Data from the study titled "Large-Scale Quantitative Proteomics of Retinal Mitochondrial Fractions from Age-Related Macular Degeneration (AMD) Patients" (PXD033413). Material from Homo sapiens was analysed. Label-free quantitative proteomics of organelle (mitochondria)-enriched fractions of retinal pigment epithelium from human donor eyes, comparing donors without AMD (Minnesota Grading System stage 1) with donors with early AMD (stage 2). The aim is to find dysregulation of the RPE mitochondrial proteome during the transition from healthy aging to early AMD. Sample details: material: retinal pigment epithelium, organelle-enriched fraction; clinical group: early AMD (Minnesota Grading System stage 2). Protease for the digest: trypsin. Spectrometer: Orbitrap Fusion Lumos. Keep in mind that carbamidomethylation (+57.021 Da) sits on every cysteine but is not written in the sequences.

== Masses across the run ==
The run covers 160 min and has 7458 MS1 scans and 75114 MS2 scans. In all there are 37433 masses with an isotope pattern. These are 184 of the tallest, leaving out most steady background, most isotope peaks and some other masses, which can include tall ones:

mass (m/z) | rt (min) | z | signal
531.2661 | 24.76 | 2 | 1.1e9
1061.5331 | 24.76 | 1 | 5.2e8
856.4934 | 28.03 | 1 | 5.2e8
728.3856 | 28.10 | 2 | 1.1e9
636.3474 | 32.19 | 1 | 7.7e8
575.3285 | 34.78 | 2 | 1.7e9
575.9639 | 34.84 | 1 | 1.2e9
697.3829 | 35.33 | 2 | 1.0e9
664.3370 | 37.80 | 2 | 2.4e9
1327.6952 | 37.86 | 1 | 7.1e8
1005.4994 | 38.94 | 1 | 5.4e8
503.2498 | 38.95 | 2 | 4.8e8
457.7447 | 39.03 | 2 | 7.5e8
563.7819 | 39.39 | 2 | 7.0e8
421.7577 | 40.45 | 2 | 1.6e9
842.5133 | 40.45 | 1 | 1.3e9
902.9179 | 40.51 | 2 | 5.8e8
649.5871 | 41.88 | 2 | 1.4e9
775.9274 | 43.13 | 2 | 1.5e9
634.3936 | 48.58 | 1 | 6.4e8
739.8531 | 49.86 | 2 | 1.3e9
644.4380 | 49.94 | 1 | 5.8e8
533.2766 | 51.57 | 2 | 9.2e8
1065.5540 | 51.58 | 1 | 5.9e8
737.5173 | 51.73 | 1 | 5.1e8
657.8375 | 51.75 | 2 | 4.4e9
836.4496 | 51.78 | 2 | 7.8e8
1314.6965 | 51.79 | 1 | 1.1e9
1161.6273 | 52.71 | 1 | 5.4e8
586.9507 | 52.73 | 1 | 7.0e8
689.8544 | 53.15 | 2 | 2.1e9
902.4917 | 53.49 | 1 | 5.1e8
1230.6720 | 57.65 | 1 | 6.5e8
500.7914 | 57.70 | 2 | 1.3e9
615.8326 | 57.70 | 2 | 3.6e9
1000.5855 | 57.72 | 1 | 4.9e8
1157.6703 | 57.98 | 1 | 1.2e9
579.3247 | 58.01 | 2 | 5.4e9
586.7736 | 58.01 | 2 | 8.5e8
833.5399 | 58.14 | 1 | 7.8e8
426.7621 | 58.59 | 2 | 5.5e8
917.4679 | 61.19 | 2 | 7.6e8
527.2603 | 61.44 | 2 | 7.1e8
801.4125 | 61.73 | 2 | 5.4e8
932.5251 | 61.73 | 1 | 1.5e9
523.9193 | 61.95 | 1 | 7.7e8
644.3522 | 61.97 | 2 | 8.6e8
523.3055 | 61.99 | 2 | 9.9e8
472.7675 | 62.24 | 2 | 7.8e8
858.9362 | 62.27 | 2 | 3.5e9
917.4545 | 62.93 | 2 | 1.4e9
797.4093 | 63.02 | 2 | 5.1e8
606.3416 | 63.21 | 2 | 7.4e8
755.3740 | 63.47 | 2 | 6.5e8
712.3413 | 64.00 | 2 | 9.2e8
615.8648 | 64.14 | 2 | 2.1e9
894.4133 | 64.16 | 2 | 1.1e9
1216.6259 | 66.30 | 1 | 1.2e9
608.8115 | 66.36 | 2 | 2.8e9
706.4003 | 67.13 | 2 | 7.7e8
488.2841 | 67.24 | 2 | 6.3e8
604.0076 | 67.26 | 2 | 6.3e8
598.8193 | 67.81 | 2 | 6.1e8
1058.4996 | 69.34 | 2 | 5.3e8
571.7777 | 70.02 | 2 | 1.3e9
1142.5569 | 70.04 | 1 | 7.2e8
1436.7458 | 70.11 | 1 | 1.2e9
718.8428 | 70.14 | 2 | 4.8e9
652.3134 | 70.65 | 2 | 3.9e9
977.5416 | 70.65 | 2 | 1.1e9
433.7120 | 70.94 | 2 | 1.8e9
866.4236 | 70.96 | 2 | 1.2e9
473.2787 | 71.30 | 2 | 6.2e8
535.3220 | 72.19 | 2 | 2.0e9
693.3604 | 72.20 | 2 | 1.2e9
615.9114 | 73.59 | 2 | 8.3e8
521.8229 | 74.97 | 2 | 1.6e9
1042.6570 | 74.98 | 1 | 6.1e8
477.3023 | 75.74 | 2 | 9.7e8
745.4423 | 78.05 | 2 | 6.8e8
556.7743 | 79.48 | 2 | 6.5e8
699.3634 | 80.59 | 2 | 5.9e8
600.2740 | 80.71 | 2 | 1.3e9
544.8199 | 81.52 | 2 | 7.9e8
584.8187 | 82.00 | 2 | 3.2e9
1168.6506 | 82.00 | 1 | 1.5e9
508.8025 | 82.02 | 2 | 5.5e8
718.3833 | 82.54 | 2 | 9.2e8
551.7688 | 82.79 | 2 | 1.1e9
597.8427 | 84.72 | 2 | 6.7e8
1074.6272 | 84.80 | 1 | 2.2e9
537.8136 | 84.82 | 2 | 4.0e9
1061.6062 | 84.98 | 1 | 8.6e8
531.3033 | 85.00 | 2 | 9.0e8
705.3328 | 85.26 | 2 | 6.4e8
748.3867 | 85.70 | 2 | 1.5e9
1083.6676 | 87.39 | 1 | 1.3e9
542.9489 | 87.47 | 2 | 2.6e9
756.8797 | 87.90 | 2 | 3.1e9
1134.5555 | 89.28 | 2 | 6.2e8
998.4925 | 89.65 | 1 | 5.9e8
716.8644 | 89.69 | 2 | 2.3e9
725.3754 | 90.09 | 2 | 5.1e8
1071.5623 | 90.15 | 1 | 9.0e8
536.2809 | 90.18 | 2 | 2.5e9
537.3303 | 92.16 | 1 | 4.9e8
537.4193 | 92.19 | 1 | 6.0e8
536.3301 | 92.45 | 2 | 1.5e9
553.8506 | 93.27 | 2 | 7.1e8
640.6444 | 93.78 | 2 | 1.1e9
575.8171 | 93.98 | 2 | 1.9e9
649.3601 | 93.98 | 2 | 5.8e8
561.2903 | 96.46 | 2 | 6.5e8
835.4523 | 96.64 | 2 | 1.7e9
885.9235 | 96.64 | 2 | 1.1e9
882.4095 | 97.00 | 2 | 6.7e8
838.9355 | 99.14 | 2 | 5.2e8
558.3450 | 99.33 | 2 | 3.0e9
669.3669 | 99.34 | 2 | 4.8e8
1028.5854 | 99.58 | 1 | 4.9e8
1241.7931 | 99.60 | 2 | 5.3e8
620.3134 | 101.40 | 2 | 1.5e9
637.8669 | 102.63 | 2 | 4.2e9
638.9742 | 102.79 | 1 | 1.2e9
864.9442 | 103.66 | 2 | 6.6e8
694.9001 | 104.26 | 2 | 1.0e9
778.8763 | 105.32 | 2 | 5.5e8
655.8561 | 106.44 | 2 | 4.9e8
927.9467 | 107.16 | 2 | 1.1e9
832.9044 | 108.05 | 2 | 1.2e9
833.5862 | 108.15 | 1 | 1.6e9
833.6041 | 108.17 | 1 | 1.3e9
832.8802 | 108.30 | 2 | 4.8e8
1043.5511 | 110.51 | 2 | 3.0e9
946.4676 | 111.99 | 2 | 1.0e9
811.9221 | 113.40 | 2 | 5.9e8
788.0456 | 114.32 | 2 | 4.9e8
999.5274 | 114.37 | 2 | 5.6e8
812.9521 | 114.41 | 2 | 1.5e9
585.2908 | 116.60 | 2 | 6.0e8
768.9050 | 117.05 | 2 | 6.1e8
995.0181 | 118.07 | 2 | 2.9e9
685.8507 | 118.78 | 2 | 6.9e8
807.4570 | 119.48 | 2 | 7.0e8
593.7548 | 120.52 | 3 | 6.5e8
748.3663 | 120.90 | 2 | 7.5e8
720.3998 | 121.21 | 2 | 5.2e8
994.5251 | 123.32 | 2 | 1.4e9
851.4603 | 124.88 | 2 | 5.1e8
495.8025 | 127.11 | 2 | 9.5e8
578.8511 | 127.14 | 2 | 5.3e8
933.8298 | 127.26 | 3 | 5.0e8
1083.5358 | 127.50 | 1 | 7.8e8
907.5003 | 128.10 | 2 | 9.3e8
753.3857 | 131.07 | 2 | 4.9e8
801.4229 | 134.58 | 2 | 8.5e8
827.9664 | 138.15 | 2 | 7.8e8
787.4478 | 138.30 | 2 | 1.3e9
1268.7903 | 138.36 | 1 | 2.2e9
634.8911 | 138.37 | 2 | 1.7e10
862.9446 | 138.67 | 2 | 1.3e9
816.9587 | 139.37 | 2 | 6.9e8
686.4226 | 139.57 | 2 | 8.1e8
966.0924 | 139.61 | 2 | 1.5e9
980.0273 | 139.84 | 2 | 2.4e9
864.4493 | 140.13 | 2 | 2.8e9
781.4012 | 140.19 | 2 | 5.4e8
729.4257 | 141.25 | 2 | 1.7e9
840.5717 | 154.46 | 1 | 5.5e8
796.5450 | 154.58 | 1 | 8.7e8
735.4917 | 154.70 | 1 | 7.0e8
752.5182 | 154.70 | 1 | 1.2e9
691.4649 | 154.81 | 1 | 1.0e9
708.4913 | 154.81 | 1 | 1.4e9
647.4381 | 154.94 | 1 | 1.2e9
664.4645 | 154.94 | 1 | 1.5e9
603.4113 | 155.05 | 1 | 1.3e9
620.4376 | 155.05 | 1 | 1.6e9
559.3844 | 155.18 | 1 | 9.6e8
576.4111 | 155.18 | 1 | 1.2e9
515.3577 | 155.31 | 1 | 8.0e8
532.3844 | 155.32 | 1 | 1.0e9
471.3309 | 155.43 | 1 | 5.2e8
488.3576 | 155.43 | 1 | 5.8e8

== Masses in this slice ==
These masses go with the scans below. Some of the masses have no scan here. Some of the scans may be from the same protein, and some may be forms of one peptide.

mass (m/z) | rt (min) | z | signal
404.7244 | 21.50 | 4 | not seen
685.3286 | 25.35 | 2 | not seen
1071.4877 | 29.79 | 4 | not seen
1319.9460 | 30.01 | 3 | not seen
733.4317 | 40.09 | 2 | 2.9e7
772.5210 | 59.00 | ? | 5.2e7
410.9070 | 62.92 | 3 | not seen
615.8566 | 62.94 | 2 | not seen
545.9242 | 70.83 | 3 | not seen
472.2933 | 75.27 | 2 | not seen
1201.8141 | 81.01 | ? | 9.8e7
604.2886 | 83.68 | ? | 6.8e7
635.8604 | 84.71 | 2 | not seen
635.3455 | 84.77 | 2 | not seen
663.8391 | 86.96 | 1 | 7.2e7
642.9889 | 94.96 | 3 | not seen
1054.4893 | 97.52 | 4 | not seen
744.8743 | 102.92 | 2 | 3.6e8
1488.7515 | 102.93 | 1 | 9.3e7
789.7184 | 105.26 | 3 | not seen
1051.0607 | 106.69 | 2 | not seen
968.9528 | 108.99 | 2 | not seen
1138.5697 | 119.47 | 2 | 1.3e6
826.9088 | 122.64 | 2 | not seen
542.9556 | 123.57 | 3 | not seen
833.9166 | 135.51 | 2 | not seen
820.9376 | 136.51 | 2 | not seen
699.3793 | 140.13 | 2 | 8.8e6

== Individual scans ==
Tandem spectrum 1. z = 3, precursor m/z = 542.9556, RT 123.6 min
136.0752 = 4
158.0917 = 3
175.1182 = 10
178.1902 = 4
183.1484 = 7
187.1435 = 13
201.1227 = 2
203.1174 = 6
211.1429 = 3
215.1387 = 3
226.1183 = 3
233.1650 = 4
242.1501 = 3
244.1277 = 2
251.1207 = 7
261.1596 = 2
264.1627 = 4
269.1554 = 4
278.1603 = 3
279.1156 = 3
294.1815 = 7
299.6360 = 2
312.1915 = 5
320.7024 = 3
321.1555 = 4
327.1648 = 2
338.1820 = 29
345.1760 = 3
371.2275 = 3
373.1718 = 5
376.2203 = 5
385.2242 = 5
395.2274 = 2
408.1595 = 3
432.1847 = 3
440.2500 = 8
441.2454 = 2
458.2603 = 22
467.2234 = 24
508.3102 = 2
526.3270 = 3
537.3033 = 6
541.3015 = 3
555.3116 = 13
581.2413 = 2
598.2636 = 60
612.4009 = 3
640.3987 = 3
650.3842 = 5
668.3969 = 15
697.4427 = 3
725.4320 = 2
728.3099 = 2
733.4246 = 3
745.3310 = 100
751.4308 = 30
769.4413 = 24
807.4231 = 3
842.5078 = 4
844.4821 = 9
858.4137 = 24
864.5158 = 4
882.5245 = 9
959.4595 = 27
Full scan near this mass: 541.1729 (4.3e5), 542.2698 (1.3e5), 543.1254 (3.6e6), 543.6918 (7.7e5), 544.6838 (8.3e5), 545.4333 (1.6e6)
Explained peaks:
175.1182 → y1 +R
338.1820 → y2 +Y
467.2234 → y3 +E
598.2636 → y4 +M
299.6360 → y4++
745.3310 → y5 +F
373.1718 → y5++
858.4137 → y6 +I
959.4595 → y7 +T
244.1277 → b2 +DK
458.2603 → b4 +LT
555.3116 → b5 +P
278.1603 → b5++
668.3969 → b6 +I
769.4413 → b7 +T
385.2242 → b7++
882.5245 → b8 +I
158.0917 → y1-NH3
321.1555 → y2-NH3
581.2413 → y4-NH3
728.3099 → y5-NH3
226.1183 → b2-H2O
440.2500 → b4-H2O
537.3033 → b5-H2O
269.1554 → b5-H2O++
650.3842 → b6-H2O
751.4308 → b7-H2O
376.2203 → b7-H2O++
864.5158 → b8-H2O
640.3987 → a6
183.1484 → PI-CO internal
187.1435 → LT-CO internal
211.1429 → PI internal
215.1387 → LT internal
233.1650 → IF-CO internal
251.1207 → FM-CO internal
261.1596 → IF internal
279.1156 → FM internal
294.1815 → LTP-H2O internal
312.1915 → LTP internal
408.1595 → FME internal
136.0752 → Imm-Y
Match: DKLTPITIFMEYR [95%]
From: Integrin alpha-V (ITGAV, P06756)

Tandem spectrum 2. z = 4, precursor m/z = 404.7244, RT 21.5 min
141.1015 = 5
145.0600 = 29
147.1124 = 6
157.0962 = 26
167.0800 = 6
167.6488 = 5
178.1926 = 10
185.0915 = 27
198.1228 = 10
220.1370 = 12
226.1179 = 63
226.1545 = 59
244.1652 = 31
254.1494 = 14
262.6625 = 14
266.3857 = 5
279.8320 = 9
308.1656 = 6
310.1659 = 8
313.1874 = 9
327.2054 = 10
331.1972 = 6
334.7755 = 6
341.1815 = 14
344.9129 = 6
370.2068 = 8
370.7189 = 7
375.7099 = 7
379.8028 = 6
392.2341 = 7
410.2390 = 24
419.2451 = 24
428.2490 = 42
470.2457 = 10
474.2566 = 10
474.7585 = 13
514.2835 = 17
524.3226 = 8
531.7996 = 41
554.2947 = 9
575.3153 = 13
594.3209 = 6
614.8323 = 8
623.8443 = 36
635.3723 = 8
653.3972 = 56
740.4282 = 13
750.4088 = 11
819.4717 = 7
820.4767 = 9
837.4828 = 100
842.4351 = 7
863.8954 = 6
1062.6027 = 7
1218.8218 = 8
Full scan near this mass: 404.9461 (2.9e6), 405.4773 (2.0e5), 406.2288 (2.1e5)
Explained peaks:
147.1124 → y1 +K
244.1652 → y2 +P
331.1972 → y3 +S
428.2490 → y4 +P
653.3972 → y6 +PK
327.2054 → y6++
740.4282 → y7 +S
370.7189 → y7++
837.4828 → y8 +P
419.2451 → y8++
279.8320 → y8+++
1062.6027 → y10 +PQ
531.7996 → y10++
575.3153 → y11++ +S
623.8443 → y12++ +P
145.0600 → b2 +GS
370.2068 → b4 +PK
554.2947 → b6 +PS
226.1545 → y2-H2O
313.1874 → y3-H2O
157.0962 → y3-H2O++
410.2390 → y4-H2O
819.4717 → y8-H2O
474.7585 → y9-NH3++
614.8323 → y12-H2O++
167.0800 → SP-H2O internal
185.0915 → SP internal
198.1228 → PQ-CO internal
226.1179 → PQ internal
594.3209 → PSPKPS internal
Match: GSPKPSPQPSPKPSPK [99%]
From: Leiomodin-1 (LMOD1, P29536)

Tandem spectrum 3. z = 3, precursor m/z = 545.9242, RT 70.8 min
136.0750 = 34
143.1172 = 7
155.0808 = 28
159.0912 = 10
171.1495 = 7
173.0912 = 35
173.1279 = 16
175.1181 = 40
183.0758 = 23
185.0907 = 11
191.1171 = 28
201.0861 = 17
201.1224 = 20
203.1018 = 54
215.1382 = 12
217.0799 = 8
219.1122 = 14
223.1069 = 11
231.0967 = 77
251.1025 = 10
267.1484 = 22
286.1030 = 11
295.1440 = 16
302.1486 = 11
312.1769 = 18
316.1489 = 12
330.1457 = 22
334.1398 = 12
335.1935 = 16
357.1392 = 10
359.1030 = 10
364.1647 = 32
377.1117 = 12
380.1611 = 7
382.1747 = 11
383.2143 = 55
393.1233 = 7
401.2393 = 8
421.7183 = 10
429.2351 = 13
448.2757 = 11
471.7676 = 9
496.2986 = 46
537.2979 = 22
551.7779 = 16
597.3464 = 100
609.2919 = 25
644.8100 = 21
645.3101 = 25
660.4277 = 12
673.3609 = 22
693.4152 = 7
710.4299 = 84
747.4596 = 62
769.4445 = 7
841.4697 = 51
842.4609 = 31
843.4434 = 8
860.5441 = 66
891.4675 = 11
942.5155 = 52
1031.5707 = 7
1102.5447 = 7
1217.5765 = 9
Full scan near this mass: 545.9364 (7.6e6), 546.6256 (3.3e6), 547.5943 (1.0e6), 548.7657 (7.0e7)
Explained peaks:
175.1181 → y1 +R
312.1769 → y2 +H
383.2143 → y3 +A
496.2986 → y4 +I
597.3464 → y5 +T
710.4299 → y6 +L
841.4697 → y7 +M
942.5155 → y8 +T
471.7676 → y8++
1102.5447 → y9 +C
551.7779 → y9++
1217.5765 → y10 +D
609.2919 → y10++
644.8100 → y11++ +A
201.0861 → b2 +EA
183.0758 → b2-H2O
330.1457 → b3-H2O
173.0912 → a2
191.1171 → AF-CO internal
215.1382 → LT internal
219.1122 → AF internal
334.1398 → FAD internal
359.1030 → DCT-H2O internal
377.1117 → DCT internal
393.1233 → CTM internal
645.3101 → y11++ iso1
Match: EAFADCTMLTIAHR [99%]
From: ATP-binding cassette sub-family C member 5 (ABCC5, O15440)

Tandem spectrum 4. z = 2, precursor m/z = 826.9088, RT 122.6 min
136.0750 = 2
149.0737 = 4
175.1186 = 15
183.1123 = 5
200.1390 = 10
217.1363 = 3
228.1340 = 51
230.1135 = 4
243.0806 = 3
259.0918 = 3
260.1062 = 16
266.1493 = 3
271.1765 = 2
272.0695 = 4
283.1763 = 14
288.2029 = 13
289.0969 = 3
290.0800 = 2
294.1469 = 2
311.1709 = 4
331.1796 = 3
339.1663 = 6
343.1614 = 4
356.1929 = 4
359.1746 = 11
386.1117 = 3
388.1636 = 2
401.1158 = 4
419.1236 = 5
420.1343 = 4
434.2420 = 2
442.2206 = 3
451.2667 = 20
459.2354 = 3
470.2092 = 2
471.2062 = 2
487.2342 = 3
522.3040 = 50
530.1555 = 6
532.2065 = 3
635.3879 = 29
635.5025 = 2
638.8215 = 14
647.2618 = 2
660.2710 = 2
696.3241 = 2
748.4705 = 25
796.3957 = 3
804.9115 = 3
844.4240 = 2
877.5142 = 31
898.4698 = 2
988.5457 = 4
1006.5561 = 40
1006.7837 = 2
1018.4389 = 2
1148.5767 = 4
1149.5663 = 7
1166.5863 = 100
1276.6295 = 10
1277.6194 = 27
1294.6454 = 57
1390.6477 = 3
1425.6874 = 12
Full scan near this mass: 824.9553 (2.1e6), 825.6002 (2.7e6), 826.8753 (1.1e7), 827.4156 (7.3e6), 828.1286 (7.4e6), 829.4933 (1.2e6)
Explained peaks:
175.1186 → y1 +R
288.2029 → y2 +L
451.2667 → y3 +Y
522.3040 → y4 +A
635.3879 → y5 +I
748.4705 → y6 +L
877.5142 → y7 +E
1006.5561 → y8 +E
1166.5863 → y9 +C
1294.6454 → y10 +Q
1425.6874 → y11 +M
228.1340 → b3 +GGL
359.1746 → b4 +M
487.2342 → b5 +Q
647.2618 → b6 +C
1018.4389 → b9 +EEL
271.1765 → y2-NH3
434.2420 → y3-NH3
988.5457 → y8-H2O
1148.5767 → y9-H2O
1149.5663 → y9-NH3
1276.6295 → y10-H2O
1277.6194 → y10-NH3
638.8215 → y10-H2O++
470.2092 → b5-NH3
200.1390 → a3
331.1796 → a4
459.2354 → a5
259.0918 → EE internal
260.1062 → MQ internal
272.0695 → CE-H2O internal
289.0969 → QC internal
290.0800 → CE internal
401.1158 → CEE-H2O internal
419.1236 → CEE internal
420.1343 → MQC internal
532.2065 → CEEL internal
136.0750 → Imm-Y
Match: GGLMQCEELIAYLR [99%]
From: Integrin alpha-V (ITGAV, P06756)

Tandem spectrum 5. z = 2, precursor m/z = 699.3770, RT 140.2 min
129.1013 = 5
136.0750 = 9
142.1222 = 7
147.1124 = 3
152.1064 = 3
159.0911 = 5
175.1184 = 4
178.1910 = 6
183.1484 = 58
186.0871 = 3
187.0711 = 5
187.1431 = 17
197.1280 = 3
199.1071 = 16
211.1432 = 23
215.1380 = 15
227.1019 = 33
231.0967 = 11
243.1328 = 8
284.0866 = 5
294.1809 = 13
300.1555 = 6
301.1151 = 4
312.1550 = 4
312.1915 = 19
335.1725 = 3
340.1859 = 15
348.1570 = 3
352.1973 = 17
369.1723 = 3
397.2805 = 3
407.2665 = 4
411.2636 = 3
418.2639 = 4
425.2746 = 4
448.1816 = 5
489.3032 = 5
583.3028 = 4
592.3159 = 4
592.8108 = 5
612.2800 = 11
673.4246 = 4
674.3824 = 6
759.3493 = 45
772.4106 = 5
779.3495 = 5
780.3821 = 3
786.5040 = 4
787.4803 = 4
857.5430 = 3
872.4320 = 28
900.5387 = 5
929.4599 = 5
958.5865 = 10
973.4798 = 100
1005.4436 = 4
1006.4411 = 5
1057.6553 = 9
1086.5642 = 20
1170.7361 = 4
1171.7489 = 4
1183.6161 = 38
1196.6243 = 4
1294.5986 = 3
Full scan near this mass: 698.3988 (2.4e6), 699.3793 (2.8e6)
Explained peaks:
352.1973 → y2 +YR[+14.0157]
612.2800 → y4 +ME
759.3493 → y5 +F
872.4320 → y6 +I
973.4798 → y7 +T
1086.5642 → y8 +I
1183.6161 → y9 +P
592.3159 → y9++
215.1380 → b2 +LT
312.1915 → b3 +P
425.2746 → b4 +I
335.1725 → y2-NH3
583.3028 → y9-H2O++
197.1280 → b2-H2O
294.1809 → b3-H2O
407.2665 → b4-H2O
187.1431 → a2
397.2805 → a4
183.1484 → PI-CO internal
199.1071 → TP internal
211.1432 → PI internal
136.0750 → Imm-Y
Match: LTPITIFMEYR[+14.0157] [65%]
From: Integrin alpha-V (ITGAV, P06756), if the peptide is right

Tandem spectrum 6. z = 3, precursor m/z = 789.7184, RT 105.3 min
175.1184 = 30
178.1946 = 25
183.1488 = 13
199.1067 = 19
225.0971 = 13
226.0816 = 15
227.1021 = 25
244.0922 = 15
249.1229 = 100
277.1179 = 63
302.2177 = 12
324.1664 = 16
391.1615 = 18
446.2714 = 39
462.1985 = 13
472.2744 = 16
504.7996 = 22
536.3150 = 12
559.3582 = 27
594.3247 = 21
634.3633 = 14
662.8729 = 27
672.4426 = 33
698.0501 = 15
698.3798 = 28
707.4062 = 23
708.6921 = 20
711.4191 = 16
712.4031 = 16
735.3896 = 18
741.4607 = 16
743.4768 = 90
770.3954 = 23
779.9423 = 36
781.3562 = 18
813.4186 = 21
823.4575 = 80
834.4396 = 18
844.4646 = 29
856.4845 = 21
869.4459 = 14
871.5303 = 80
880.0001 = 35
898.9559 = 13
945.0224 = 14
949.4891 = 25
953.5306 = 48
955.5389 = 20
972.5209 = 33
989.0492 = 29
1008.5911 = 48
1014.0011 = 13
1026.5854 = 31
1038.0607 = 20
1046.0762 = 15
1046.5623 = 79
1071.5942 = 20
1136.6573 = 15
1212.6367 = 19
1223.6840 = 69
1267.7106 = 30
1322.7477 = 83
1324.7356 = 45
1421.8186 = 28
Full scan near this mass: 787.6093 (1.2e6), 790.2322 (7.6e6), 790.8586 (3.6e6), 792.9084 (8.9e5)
Explained peaks:
175.1184 → y1 +R
594.3247 → y4 +YE[+14.0157]L
707.4062 → y5 +I
844.4646 → y6 +H
972.5209 → y7 +Q
1071.5942 → y8 +V
1267.7106 → y10 +PV
634.3633 → y10++
1324.7356 → y11 +G
662.8729 → y11++
712.4031 → y12++ +V
834.4396 → y14++ +ED
898.9559 → y15++ +E
949.4891 → y16++ +T
1014.0011 → y17++ +E
708.6921 → y18+++ +P
244.0922 → b2 +EN
226.0816 → b2-H2O
Match: ENPETEEDVGPVVQHIYE[+14.0157]LR [60%]; ENPETEEDVGPVVQHIYELR[+14.0157] [15%]
From: Integrin alpha-V (ITGAV, P06756), if the peptide is right

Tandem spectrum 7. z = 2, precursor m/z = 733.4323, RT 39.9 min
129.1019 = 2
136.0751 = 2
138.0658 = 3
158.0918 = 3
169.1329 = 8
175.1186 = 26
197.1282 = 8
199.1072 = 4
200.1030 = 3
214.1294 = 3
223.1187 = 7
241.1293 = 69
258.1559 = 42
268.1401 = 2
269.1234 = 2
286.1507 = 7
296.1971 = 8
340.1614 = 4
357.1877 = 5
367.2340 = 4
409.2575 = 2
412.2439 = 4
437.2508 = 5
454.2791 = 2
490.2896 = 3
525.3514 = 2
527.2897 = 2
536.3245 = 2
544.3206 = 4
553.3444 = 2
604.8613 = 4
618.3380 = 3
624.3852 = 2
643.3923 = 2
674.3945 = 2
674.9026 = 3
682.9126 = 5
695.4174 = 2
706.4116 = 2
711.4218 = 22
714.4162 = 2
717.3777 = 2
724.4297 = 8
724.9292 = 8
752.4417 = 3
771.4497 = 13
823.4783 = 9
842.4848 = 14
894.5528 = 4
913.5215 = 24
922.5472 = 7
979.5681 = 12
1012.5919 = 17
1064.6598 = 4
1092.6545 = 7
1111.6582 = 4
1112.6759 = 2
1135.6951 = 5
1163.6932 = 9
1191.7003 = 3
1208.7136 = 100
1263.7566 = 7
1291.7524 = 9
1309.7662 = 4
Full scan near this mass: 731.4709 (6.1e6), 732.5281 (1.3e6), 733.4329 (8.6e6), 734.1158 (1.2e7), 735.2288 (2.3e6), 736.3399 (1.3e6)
Explained peaks:
175.1186 → y1 +R
544.3206 → y5
643.3923 → y6 +V
771.4497 → y8 +GA
842.4848 → y9 +A
913.5215 → y10 +A
1012.5919 → y11 +V
1111.6582 → y12 +V
1208.7136 → y13 +P
604.8613 → y13++
682.9126 → y14++ +R
258.1559 → b2 +TR
454.2791 → b4 +PV
553.3444 → b5 +V
624.3852 → b6 +A
695.4174 → b7 +A
752.4417 → b8 +G
823.4783 → b9 +A
412.2439 → b9++
922.5472 → b10 +V
979.5681 → b11 +G
490.2896 → b11++
1092.6545 → b12 +L
1163.6932 → b13 +A
1291.7524 → b14 +Q
158.0918 → y1-NH3
286.1507 → y2-NH3
357.1877 → y3-NH3
527.2897 → y5-NH3
1191.7003 → y13-NH3
674.3945 → y14-NH3++
241.1293 → b2-NH3
437.2508 → b4-NH3
536.3245 → b5-NH3
525.3514 → a5
894.5528 → a10
1064.6598 → a12
1135.6951 → a13
1263.7566 → a14
724.4297 → precursor-H2O++
724.9292 → precursor-NH3++
169.1329 → PV-CO internal
197.1282 → PV internal
200.1030 → AQ internal
296.1971 → PVV internal
367.2340 → PVVA internal
Match: TRPVVAAGAVGLAQR [99%]
From: Medium-chain specific acyl-CoA dehydrogenase, mitochondrial (ACADM, P11310)

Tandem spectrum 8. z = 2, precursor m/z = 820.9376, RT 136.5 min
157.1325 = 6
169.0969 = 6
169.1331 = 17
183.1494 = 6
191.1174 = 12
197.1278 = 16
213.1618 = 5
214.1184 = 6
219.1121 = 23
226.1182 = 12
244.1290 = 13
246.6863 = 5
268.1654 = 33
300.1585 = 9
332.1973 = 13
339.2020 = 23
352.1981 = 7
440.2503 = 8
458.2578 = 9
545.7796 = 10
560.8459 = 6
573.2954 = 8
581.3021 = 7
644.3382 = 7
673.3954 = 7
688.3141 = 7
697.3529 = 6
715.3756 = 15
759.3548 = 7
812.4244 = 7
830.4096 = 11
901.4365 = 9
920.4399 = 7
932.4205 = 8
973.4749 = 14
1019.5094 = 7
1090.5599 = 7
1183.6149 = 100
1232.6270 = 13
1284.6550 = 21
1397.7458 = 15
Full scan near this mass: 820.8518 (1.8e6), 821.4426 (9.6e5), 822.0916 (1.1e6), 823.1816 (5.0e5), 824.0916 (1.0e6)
Compared with scan 1, this peptide measures about 14.02 Da heavier. Recurring here: that scan's b2 and b4. Moved by the same mass: that scan's y2 to 352.1981, y5 to 759.3548, y7 to 973.4749.
Explained peaks:
352.1981 → y2 +YR[+14.0157]
759.3548 → y5 +FME
973.4749 → y7 +TI
1183.6149 → y9 +PI
1284.6550 → y10 +T
1397.7458 → y11 +L
244.1290 → b2 +DK
458.2578 → b4 +LT
226.1182 → b2-H2O
339.2020 → b3-H2O
440.2503 → b4-H2O
812.4244 → precursor-NH3++
Match: DKLTPITIFMEYR[+14.0157] [75%]; DKLTPITIFME[+14.0157]YR [10%]
From: Integrin alpha-V (ITGAV, P06756)

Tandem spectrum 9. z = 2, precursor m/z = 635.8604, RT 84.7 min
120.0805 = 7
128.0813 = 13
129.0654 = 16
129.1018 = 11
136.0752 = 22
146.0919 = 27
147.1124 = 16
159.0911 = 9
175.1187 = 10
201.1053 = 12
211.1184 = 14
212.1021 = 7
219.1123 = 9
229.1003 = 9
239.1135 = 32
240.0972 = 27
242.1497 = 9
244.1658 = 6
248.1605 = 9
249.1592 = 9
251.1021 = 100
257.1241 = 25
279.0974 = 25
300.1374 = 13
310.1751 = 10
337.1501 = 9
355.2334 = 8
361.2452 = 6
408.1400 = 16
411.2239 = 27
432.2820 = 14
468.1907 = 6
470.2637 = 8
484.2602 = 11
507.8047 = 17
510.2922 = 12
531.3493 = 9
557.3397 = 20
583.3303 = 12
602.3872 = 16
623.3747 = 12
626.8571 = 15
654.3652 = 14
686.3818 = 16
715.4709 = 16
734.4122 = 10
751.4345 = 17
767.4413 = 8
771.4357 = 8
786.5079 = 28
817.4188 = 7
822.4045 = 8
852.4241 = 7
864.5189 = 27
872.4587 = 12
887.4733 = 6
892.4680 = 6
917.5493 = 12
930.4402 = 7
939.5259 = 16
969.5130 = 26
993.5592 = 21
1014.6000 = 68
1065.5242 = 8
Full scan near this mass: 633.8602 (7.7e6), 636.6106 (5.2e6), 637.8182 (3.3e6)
Explained peaks:
147.1124 → y1 +K
248.1605 → y2 +T
361.2452 → y3 +L
432.2820 → y4 +A
531.3493 → y5 +V
602.3872 → y6 +A
715.4709 → y7 +L
786.5079 → y8 +A
917.5493 → y9 +M
1014.6000 → y10 +P
507.8047 → y10++
257.1241 → b2 +QQ
129.1018 → y1-H2O
239.1135 → b2-H2O
240.0972 → b2-NH3
337.1501 → b3-NH3
468.1907 → b4-NH3
892.4680 → b9-H2O
626.8571 → precursor-H2O++
242.1497 → AVA internal
300.1374 → PMA internal
355.2334 → ALAV internal
484.2602 → PMALA internal
583.3303 → PMALAV internal
Match: QQPMALAVALTK [99%]
From: Lysosomal alpha-glucosidase (GAA, P10253)
Probable second peptide in the scan: DYELQLVTYK, charge 2, m/z 636.33; its peaks: b2 279.0974, y2 310.1751, b3 408.1400, y3 411.2239, y4 510.2922, y5 623.3747, y6 751.4345, y7 864.5189, y8 993.5592

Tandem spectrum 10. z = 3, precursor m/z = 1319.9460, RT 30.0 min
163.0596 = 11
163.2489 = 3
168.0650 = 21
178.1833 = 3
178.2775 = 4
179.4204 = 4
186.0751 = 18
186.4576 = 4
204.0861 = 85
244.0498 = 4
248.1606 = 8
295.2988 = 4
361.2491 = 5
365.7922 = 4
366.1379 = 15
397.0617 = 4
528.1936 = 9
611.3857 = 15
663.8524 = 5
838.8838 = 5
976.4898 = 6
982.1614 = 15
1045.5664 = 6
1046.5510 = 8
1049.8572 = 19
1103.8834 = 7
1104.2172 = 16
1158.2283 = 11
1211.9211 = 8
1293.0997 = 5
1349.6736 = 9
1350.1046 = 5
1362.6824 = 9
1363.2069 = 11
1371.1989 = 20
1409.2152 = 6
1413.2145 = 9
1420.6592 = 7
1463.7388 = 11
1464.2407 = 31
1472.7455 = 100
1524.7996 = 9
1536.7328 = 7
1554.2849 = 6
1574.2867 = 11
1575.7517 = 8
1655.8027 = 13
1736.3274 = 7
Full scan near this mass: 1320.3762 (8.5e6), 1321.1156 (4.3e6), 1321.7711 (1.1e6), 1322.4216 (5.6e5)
Explained peaks: none made
Match: no confident match

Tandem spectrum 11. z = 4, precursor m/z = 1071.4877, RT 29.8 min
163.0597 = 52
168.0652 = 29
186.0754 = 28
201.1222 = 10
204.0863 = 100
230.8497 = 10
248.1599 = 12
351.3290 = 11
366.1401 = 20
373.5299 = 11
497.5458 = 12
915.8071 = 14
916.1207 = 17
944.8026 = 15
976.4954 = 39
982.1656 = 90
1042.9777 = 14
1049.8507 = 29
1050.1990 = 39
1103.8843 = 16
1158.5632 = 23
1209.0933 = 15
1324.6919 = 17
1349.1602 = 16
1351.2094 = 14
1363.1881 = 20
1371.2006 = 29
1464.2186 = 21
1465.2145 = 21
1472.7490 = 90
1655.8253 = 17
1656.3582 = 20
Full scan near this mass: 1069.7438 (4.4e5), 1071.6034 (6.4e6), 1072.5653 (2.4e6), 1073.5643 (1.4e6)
Explained peaks: none made
Match: not identified

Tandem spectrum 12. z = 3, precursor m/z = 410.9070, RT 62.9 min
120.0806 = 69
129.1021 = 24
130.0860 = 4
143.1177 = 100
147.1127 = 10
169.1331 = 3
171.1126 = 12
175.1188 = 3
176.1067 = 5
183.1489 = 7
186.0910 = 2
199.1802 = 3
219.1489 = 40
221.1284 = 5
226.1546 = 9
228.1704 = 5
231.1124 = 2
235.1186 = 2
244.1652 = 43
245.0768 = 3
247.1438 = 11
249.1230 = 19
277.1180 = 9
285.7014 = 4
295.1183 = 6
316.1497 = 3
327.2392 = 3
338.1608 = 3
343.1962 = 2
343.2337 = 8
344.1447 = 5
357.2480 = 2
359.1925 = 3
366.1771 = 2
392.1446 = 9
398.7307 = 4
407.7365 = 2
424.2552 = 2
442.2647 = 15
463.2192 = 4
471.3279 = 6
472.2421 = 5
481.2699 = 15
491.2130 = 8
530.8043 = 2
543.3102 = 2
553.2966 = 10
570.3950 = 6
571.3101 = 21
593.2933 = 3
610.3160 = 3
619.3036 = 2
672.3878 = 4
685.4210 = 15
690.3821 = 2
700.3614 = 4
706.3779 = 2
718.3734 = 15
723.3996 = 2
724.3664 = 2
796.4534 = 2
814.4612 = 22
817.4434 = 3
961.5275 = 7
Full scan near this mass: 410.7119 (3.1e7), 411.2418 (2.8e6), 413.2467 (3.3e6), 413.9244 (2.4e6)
Explained peaks:
147.1127 → y1 +K
244.1652 → y2 +P
343.2337 → y3 +V
471.3279 → y4 +K
570.3950 → y5 +V
285.7014 → y5++
685.4210 → y6 +D
814.4612 → y7 +E
407.7365 → y7++
961.5275 → y8 +F
481.2699 → y8++
530.8043 → y9++ +V
171.1126 → b2 +GI
129.1021 → y1-H2O
130.0860 → y1-NH3
226.1546 → y2-H2O
796.4534 → y7-H2O
398.7307 → y7-H2O++
143.1177 → a2
219.1489 → VF-CO internal
228.1704 → VK internal
245.0768 → ED internal
247.1438 → VF internal
249.1230 → FE-CO internal
277.1180 → FE internal
327.2392 → VKV internal
343.1962 → DVK internal
344.1447 → EDV internal
392.1446 → FED internal
442.2647 → DVKV internal
472.2421 → EDVK internal
491.2130 → VFED internal
120.0806 → Imm-F
Match: GIVFEDVKVPK [99%]
From: Medium-chain specific acyl-CoA dehydrogenase, mitochondrial (ACADM, P11310)

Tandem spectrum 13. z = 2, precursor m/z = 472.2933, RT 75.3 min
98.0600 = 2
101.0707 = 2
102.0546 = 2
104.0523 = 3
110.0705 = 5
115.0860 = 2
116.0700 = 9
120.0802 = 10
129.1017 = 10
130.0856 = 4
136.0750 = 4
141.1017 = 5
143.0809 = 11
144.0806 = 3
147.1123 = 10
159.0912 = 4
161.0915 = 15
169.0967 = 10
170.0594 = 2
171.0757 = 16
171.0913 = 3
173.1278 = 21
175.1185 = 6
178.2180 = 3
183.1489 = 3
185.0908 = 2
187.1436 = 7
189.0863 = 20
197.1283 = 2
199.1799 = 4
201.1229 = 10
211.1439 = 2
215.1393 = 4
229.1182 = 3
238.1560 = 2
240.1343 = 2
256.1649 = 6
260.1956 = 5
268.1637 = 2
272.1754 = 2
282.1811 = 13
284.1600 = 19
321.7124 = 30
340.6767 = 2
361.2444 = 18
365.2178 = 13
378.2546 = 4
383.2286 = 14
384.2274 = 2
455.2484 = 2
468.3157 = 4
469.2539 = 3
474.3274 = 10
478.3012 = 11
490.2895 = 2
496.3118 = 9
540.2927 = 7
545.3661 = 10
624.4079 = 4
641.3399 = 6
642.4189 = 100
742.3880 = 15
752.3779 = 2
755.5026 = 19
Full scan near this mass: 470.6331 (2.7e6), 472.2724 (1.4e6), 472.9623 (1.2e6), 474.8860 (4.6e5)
Explained peaks:
147.1123 → y1 +K
260.1956 → y2 +I
361.2444 → y3 +T
468.3157 → b5
129.1017 → y1-H2O
130.0856 → y1-NH3
101.0707 → a2
Match: AGLLLDTIK [60%]
From: Protein unc-79 homolog (UNC79, Q9P2D8), if the peptide is right

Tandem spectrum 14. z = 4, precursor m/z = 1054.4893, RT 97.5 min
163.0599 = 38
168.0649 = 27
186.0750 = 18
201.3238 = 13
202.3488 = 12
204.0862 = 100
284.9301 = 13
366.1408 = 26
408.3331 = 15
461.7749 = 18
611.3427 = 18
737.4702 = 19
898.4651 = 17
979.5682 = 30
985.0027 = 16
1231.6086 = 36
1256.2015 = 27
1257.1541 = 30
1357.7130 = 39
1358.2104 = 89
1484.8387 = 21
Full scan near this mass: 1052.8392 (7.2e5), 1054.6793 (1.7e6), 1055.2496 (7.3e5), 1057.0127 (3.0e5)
Explained peaks: none made
Match: none found

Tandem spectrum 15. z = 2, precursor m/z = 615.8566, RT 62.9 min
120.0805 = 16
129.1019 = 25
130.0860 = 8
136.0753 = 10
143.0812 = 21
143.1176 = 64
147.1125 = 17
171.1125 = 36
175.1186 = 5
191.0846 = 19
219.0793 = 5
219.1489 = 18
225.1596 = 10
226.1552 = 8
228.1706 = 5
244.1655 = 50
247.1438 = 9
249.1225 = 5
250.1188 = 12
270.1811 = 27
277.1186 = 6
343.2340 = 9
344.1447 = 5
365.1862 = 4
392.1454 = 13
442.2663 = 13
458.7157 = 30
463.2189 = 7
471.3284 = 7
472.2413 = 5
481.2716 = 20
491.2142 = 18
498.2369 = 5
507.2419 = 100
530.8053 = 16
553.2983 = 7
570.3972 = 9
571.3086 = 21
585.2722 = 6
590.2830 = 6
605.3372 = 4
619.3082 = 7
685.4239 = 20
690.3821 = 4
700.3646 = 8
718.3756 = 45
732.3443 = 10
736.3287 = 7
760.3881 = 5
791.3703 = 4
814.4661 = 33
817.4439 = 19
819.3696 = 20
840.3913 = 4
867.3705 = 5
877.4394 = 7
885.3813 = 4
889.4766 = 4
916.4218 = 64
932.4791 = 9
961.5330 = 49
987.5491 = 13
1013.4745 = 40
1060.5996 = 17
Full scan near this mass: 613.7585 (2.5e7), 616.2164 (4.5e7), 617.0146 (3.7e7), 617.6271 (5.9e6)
Same neutral mass as scan 12, in a different charge state and at about the same time. Recurring here: scan 12's y3, y4, y5, y6, y7, y8, y8++ and y9++.
Explained peaks:
147.1125 → y1 +K
244.1655 → y2 +P
343.2340 → y3 +V
471.3284 → y4 +K
570.3972 → y5 +V
685.4239 → y6 +D
814.4661 → y7 +E
961.5330 → y8 +F
481.2716 → y8++
1060.5996 → y9 +V
530.8053 → y9++
171.1125 → b2 +GI
270.1811 → b3 +V
760.3881 → b7
987.5491 → b9 +KV
129.1019 → y1-H2O
130.0860 → y1-NH3
226.1552 → y2-H2O
143.1176 → a2
344.1447 → EDV internal
392.1454 → FED internal
442.2663 → DVKV internal
472.2413 → EDVK internal
491.2142 → VFED internal
120.0805 → Imm-F
Match: GIVFEDVKVPK [99%]
From: Medium-chain specific acyl-CoA dehydrogenase, mitochondrial (ACADM, P11310)
Probable second peptide in the scan: SMPPSFGYSMK, charge 2, m/z 616.28; its peaks: b2 219.0793, y3 365.1862, y5 585.2722, y7 819.3696, b8 867.3705, y8 916.4218, y9 1013.4745

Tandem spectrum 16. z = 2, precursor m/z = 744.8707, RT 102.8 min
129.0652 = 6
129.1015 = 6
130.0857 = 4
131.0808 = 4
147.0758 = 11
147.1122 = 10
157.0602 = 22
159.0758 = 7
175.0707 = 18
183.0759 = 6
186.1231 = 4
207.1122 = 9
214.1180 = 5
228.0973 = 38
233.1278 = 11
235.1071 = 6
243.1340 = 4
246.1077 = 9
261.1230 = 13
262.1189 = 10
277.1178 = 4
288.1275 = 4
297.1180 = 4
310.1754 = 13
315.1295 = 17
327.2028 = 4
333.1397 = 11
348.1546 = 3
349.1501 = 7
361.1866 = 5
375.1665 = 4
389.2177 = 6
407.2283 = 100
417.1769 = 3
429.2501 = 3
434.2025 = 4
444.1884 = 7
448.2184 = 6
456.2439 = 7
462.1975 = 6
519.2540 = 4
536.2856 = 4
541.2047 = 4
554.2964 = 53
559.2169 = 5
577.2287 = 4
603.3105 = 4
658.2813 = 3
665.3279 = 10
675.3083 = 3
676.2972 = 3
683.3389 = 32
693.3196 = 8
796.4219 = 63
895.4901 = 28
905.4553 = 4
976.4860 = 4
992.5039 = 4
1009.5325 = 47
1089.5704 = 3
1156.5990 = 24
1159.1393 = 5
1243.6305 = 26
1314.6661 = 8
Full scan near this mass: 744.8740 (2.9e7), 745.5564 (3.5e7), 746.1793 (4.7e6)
Explained peaks:
147.1122 → y1 +K
310.1754 → y2 +Y
407.2283 → y3 +P
554.2964 → y4 +F
683.3389 → y5 +E
796.4219 → y6 +I
895.4901 → y7 +V
1009.5325 → y8 +N
1156.5990 → y9 +F
1243.6305 → y10 +S
1314.6661 → y11 +A
175.0707 → b2 +SS
246.1077 → b3 +A
333.1397 → b4 +S
693.3196 → b7 +FNV
129.1015 → y1-H2O
130.0857 → y1-NH3
389.2177 → y3-H2O
536.2856 → y4-H2O
665.3279 → y5-H2O
992.5039 → y8-NH3
157.0602 → b2-H2O
228.0973 → b3-H2O
315.1295 → b4-H2O
462.1975 → b5-H2O
577.2287 → b6-NH3
675.3083 → b7-H2O
676.2972 → b7-NH3
147.0758 → a2
131.0808 → SA-CO internal
159.0758 → SA internal
186.1231 → NV-CO internal
207.1122 → SF-CO internal
214.1180 → NV internal
233.1278 → PY-CO internal
235.1071 → SF internal
243.1340 → IE internal
261.1230 → PY internal
262.1189 → FN internal
277.1178 → EF internal
327.2028 → NVI internal
349.1501 → SFN internal
361.1866 → FNV internal
448.2184 → SFNV internal
456.2439 → NVIE internal
Match: SSASFNVIEFPYK [99%]
From: Integrin alpha-V (ITGAV, P06756)

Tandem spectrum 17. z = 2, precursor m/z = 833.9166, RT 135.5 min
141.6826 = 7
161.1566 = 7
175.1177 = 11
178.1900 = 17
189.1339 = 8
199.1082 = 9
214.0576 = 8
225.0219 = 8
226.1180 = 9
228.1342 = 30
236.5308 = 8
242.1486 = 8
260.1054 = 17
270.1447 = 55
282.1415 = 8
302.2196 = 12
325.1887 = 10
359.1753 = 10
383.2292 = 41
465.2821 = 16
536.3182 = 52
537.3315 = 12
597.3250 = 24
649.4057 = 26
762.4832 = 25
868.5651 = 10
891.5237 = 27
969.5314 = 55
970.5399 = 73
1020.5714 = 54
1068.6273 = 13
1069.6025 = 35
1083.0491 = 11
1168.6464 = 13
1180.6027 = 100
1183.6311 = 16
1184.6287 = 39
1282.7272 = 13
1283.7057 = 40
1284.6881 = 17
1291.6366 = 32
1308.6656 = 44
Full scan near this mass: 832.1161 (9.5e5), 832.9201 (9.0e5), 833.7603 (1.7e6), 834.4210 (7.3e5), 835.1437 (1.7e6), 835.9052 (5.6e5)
Relative to scan 4, this peptide measures about 14.02 Da heavier. Shared peaks include that scan's b3 and b4. Moved by the same mass: that scan's y1 to 189.1339, y2 to 302.2196, y3 to 465.2821, y4 to 536.3182, y5 to 649.4057.
Explained peaks:
189.1339 → y1 +R[+14.0157]
302.2196 → y2 +L
465.2821 → y3 +Y
536.3182 → y4 +A
649.4057 → y5 +I
762.4832 → y6 +L
891.5237 → y7 +E
1020.5714 → y8 +E
1180.6027 → y9 +C
1308.6656 → y10 +Q
228.1342 → b3 +GGL
359.1753 → b4 +M
1291.6366 → y10-NH3
260.1054 → MQ internal
Match: GGLMQCEELIAYLR[+14.0157] [90%]
From: Integrin alpha-V (ITGAV, P06756)

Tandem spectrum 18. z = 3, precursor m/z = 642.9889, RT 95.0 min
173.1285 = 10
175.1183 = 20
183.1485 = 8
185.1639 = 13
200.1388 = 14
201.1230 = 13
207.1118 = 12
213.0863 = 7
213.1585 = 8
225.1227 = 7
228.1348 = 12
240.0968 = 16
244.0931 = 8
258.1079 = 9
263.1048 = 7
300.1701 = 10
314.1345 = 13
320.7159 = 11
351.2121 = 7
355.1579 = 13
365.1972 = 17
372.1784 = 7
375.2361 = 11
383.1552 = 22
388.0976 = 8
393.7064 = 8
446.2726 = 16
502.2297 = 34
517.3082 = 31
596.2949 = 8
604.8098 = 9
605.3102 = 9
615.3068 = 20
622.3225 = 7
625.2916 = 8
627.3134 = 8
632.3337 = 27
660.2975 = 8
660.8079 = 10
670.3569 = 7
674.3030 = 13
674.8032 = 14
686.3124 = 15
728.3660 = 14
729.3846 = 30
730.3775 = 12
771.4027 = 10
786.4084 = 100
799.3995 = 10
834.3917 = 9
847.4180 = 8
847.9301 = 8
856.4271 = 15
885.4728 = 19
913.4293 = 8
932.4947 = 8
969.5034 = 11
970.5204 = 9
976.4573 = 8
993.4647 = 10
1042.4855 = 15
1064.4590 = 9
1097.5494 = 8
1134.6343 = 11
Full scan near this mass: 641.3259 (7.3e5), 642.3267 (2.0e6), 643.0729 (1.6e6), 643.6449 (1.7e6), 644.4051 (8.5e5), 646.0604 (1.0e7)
Explained peaks:
175.1183 → y1 +R
375.2361 → y3 +SL
446.2726 → y4 +A
517.3082 → y5 +A
632.3337 → y6 +D
729.3846 → y7 +P
365.1972 → y7++
786.4084 → y8 +G
393.7064 → y8++
885.4728 → y9 +V
300.1701 → b2 +LW
686.3124 → b5 +QEE
799.3995 → b6 +L
913.4293 → b7 +N
1042.4855 → b8 +E
615.3068 → y6-NH3
771.4027 → a6
173.1285 → SL-CO internal
200.1388 → LN-CO internal
201.1230 → SL internal
213.0863 → PD internal
228.1348 → LN internal
240.0968 → QE-H2O internal
244.0931 → NE internal
258.1079 → QE internal
355.1579 → PDAA internal
372.1784 → EEL internal
Match: LWQEELNEVGPDAASLR [99%]
From: ATP-binding cassette sub-family C member 5 (ABCC5, O15440)

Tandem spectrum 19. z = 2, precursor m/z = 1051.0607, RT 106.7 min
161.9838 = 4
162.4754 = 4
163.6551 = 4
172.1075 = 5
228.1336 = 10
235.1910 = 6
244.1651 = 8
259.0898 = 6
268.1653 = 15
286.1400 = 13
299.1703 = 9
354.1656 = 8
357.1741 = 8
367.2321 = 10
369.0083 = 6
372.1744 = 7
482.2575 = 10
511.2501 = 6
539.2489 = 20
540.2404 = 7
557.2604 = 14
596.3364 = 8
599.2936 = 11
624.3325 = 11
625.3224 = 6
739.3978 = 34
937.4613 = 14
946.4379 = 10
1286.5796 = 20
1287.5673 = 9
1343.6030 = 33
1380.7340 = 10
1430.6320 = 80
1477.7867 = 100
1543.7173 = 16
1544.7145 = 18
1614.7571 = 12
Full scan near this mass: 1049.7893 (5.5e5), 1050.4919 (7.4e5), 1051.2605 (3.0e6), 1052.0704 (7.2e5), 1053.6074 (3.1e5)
Explained peaks:
244.1651 → y2 +PK
1380.7340 → y13
1477.7867 → y14 +P
739.3978 → y14++
286.1400 → b3 +VDA
357.1741 → b4 +A
511.2501 → b6 +PG
624.3325 → b7 +I
596.3364 → a7
268.1653 → PGI internal
Match: VDAAPGIPPAVESIQDSPLPK [90%]
From: Tubulin-specific chaperone C (TBCC, Q15814)
Probable second peptide in the scan: EELNAISGPNEFAEFYNR, charge 2, m/z 1050.49; its peaks: b2 259.0898, b3 372.1744, y4 599.2936, y7 946.4379, y10 1286.5796, y11 1343.6030, y12 1430.6320, y13 1543.7173, y14 1614.7571

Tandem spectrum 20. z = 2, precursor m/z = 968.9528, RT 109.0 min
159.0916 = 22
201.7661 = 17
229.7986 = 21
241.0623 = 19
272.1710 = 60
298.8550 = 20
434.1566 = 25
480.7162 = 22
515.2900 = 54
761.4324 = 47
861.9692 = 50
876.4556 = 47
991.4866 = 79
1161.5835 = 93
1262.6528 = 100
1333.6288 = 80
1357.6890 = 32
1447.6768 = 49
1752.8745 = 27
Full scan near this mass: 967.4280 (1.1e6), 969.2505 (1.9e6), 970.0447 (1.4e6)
Explained peaks:
272.1710 → y2 +PR
515.2900 → y5 +SGV
761.4324 → y7 +FV
876.4556 → y8 +D
991.4866 → y9 +D
1161.5835 → y11 +GI
1333.6288 → y13 +GD
1447.6768 → y14 +N
Match: AVGDFNGDGIDDFVSGVPR [90%]
From: Integrin alpha-V (ITGAV, P06756)

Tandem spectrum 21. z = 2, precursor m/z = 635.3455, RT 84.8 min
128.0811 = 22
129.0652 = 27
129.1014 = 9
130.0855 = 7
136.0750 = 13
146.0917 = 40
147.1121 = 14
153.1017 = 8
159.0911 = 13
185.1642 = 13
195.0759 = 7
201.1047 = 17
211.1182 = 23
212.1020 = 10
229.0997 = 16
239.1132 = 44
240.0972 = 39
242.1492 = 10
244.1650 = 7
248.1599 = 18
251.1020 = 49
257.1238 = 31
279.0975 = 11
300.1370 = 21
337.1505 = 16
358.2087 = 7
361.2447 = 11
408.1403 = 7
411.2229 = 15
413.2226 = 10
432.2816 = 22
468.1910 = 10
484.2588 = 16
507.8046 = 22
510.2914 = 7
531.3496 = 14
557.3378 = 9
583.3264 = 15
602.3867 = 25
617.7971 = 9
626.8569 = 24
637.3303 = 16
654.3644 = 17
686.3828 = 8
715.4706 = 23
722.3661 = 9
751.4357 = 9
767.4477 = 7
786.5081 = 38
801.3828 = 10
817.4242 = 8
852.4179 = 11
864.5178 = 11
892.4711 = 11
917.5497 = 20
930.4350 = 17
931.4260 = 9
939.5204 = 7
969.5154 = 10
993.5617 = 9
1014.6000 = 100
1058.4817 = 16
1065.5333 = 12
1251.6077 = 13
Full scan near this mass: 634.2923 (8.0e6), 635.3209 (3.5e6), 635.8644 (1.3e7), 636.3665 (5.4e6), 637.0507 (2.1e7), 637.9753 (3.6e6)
Compared with scan 9, this peptide measures about 1.03 Da lighter. The peaks in common include that scan's y1, y2, y3, y4, y5, y6, y7 and y8.
Explained peaks:
147.1121 → y1 +K
248.1599 → y2 +T
361.2447 → y3 +L
432.2816 → y4 +A
531.3496 → y5 +V
602.3867 → y6 +A
715.4706 → y7 +L
786.5081 → y8 +A
240.0972 → b2 +[-17.0265]-QQ
337.1505 → b3 +P
129.1014 → y1-H2O
130.0855 → y1-NH3
212.1020 → a2
242.1492 → AVA internal
Match: [-17.0265]-QQPM[+15.9949]ALAVALTK [99%]
From: Lysosomal alpha-glucosidase (GAA, P10253)
Probable second peptide in the scan: DYELQLVTYK, charge 2, m/z 636.33; its peaks: b2 279.0975, b3 408.1403, y3 411.2229, y4 510.2914, y6 751.4357, y7 864.5178, y8 993.5617

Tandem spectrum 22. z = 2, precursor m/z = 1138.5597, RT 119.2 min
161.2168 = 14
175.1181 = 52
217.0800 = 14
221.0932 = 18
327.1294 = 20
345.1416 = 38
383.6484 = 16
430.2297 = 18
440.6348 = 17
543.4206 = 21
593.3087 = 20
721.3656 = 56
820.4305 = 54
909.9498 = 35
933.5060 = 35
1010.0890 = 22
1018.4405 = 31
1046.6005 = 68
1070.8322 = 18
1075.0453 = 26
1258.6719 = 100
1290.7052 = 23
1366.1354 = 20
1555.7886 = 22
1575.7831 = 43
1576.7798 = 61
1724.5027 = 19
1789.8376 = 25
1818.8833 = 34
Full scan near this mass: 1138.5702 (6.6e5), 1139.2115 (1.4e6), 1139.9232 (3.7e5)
Explained peaks:
175.1181 → y1 +R
593.3087 → y5
721.3656 → y7 +GA
820.4305 → y8 +V
933.5060 → y9 +I
1046.6005 → y10 +L
1258.6719 → y12 +PD
1575.7831 → y15 +N[-17.0265]GY
1818.8833 → y17 +DK
909.9498 → y17++
345.1416 → b4
1018.4405 → b10
1555.7886 → b15
327.1294 → b4-H2O
217.0800 → TD internal
221.0932 → GY internal
1576.7798 → y15 iso1
Match: GATDIDKN[-17.0265]GYPDLIVGAFGVDR [40%]
From: Integrin alpha-V (ITGAV, P06756), if the peptide is right

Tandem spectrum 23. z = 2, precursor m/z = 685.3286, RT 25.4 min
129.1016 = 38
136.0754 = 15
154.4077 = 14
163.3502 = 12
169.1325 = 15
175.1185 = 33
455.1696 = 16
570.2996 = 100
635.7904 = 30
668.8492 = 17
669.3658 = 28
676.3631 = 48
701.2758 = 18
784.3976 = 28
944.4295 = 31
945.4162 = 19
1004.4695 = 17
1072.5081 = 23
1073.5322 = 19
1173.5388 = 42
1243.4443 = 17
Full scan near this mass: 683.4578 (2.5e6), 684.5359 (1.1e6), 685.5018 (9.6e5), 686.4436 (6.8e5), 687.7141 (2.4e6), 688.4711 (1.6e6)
Explained peaks:
175.1185 → y1 +R
570.2996 → y5
669.3658 → y6 +V
784.3976 → y7 +D
944.4295 → y8 +C
1173.5388 → y10 +TQ
635.7904 → y11++ +P
169.1325 → a2
Match: VPTQCDVPPNSR [99%]
From: Lysosomal alpha-glucosidase (GAA, P10253)

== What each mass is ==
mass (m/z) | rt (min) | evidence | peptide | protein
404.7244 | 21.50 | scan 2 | GSPKPSPQPSPKPSPK | LMOD1
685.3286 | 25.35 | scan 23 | VPTQCDVPPNSR | GAA
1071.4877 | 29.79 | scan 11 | unknown | -
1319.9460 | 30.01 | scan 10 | unknown | -
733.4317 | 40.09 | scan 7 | TRPVVAAGAVGLAQR | ACADM
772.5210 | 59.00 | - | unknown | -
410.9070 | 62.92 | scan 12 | GIVFEDVKVPK | ACADM
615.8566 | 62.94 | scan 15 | GIVFEDVKVPK | ACADM
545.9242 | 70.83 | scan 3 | EAFADCTMLTIAHR | ABCC5
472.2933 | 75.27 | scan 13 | AGLLLDTIK (uncertain) | UNC79, if the peptide is right
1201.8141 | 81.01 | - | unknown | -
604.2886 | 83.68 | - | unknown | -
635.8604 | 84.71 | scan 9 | QQPMALAVALTK | GAA
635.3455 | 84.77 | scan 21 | [-17.0265]-QQPM[+15.9949]ALAVALTK | GAA
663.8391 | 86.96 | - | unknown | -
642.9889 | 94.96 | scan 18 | LWQEELNEVGPDAASLR | ABCC5
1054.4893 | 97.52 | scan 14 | unknown | -
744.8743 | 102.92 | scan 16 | SSASFNVIEFPYK | ITGAV
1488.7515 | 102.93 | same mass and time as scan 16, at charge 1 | SSASFNVIEFPYK | ITGAV
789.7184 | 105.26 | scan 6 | ENPETEEDVGPVVQHIYE[+14.0157]LR (uncertain) | ITGAV, if the peptide is right
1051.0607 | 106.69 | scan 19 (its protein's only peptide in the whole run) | VDAAPGIPPAVESIQDSPLPK | TBCC (rests on one peptide)
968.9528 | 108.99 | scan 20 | AVGDFNGDGIDDFVSGVPR | ITGAV
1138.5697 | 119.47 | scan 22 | GATDIDKN[-17.0265]GYPDLIVGAFGVDR (only a guess) | ITGAV, if the peptide is right
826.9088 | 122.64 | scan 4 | GGLMQCEELIAYLR | ITGAV
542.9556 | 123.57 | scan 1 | DKLTPITIFMEYR | ITGAV
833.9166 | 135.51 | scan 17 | GGLMQCEELIAYLR[+14.0157] | ITGAV
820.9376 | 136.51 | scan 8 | DKLTPITIFMEYR[+14.0157] (site uncertain) | ITGAV
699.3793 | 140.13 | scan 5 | LTPITIFMEYR[+14.0157] (uncertain) | ITGAV, if the peptide is right

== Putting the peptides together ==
- Scans 1, 4, 8, 16, 17 and 20: 4 peptides of Integrin alpha-V (ITGAV, P06756). These scans cover residues 257-275, 560-573, 580-592 and 952-964 of its 1048 residues. Scans 5, 6 and 22 may belong here too.
- Scans 3 and 18: 2 peptides of ATP-binding cassette sub-family C member 5 (ABCC5, O15440). These scans cover residues 152-168 and 1374-1387 of its 1437 residues.
- Scans 7, 12 and 15: 2 peptides of Medium-chain specific acyl-CoA dehydrogenase, mitochondrial (ACADM, P11310). These scans cover residues 249-259 and 280-294 of its 421 residues.
- Scans 9, 21 and 23: 2 peptides of Lysosomal alpha-glucosidase (GAA, P10253). These scans cover residues 78-89 and 838-849 of its 952 residues.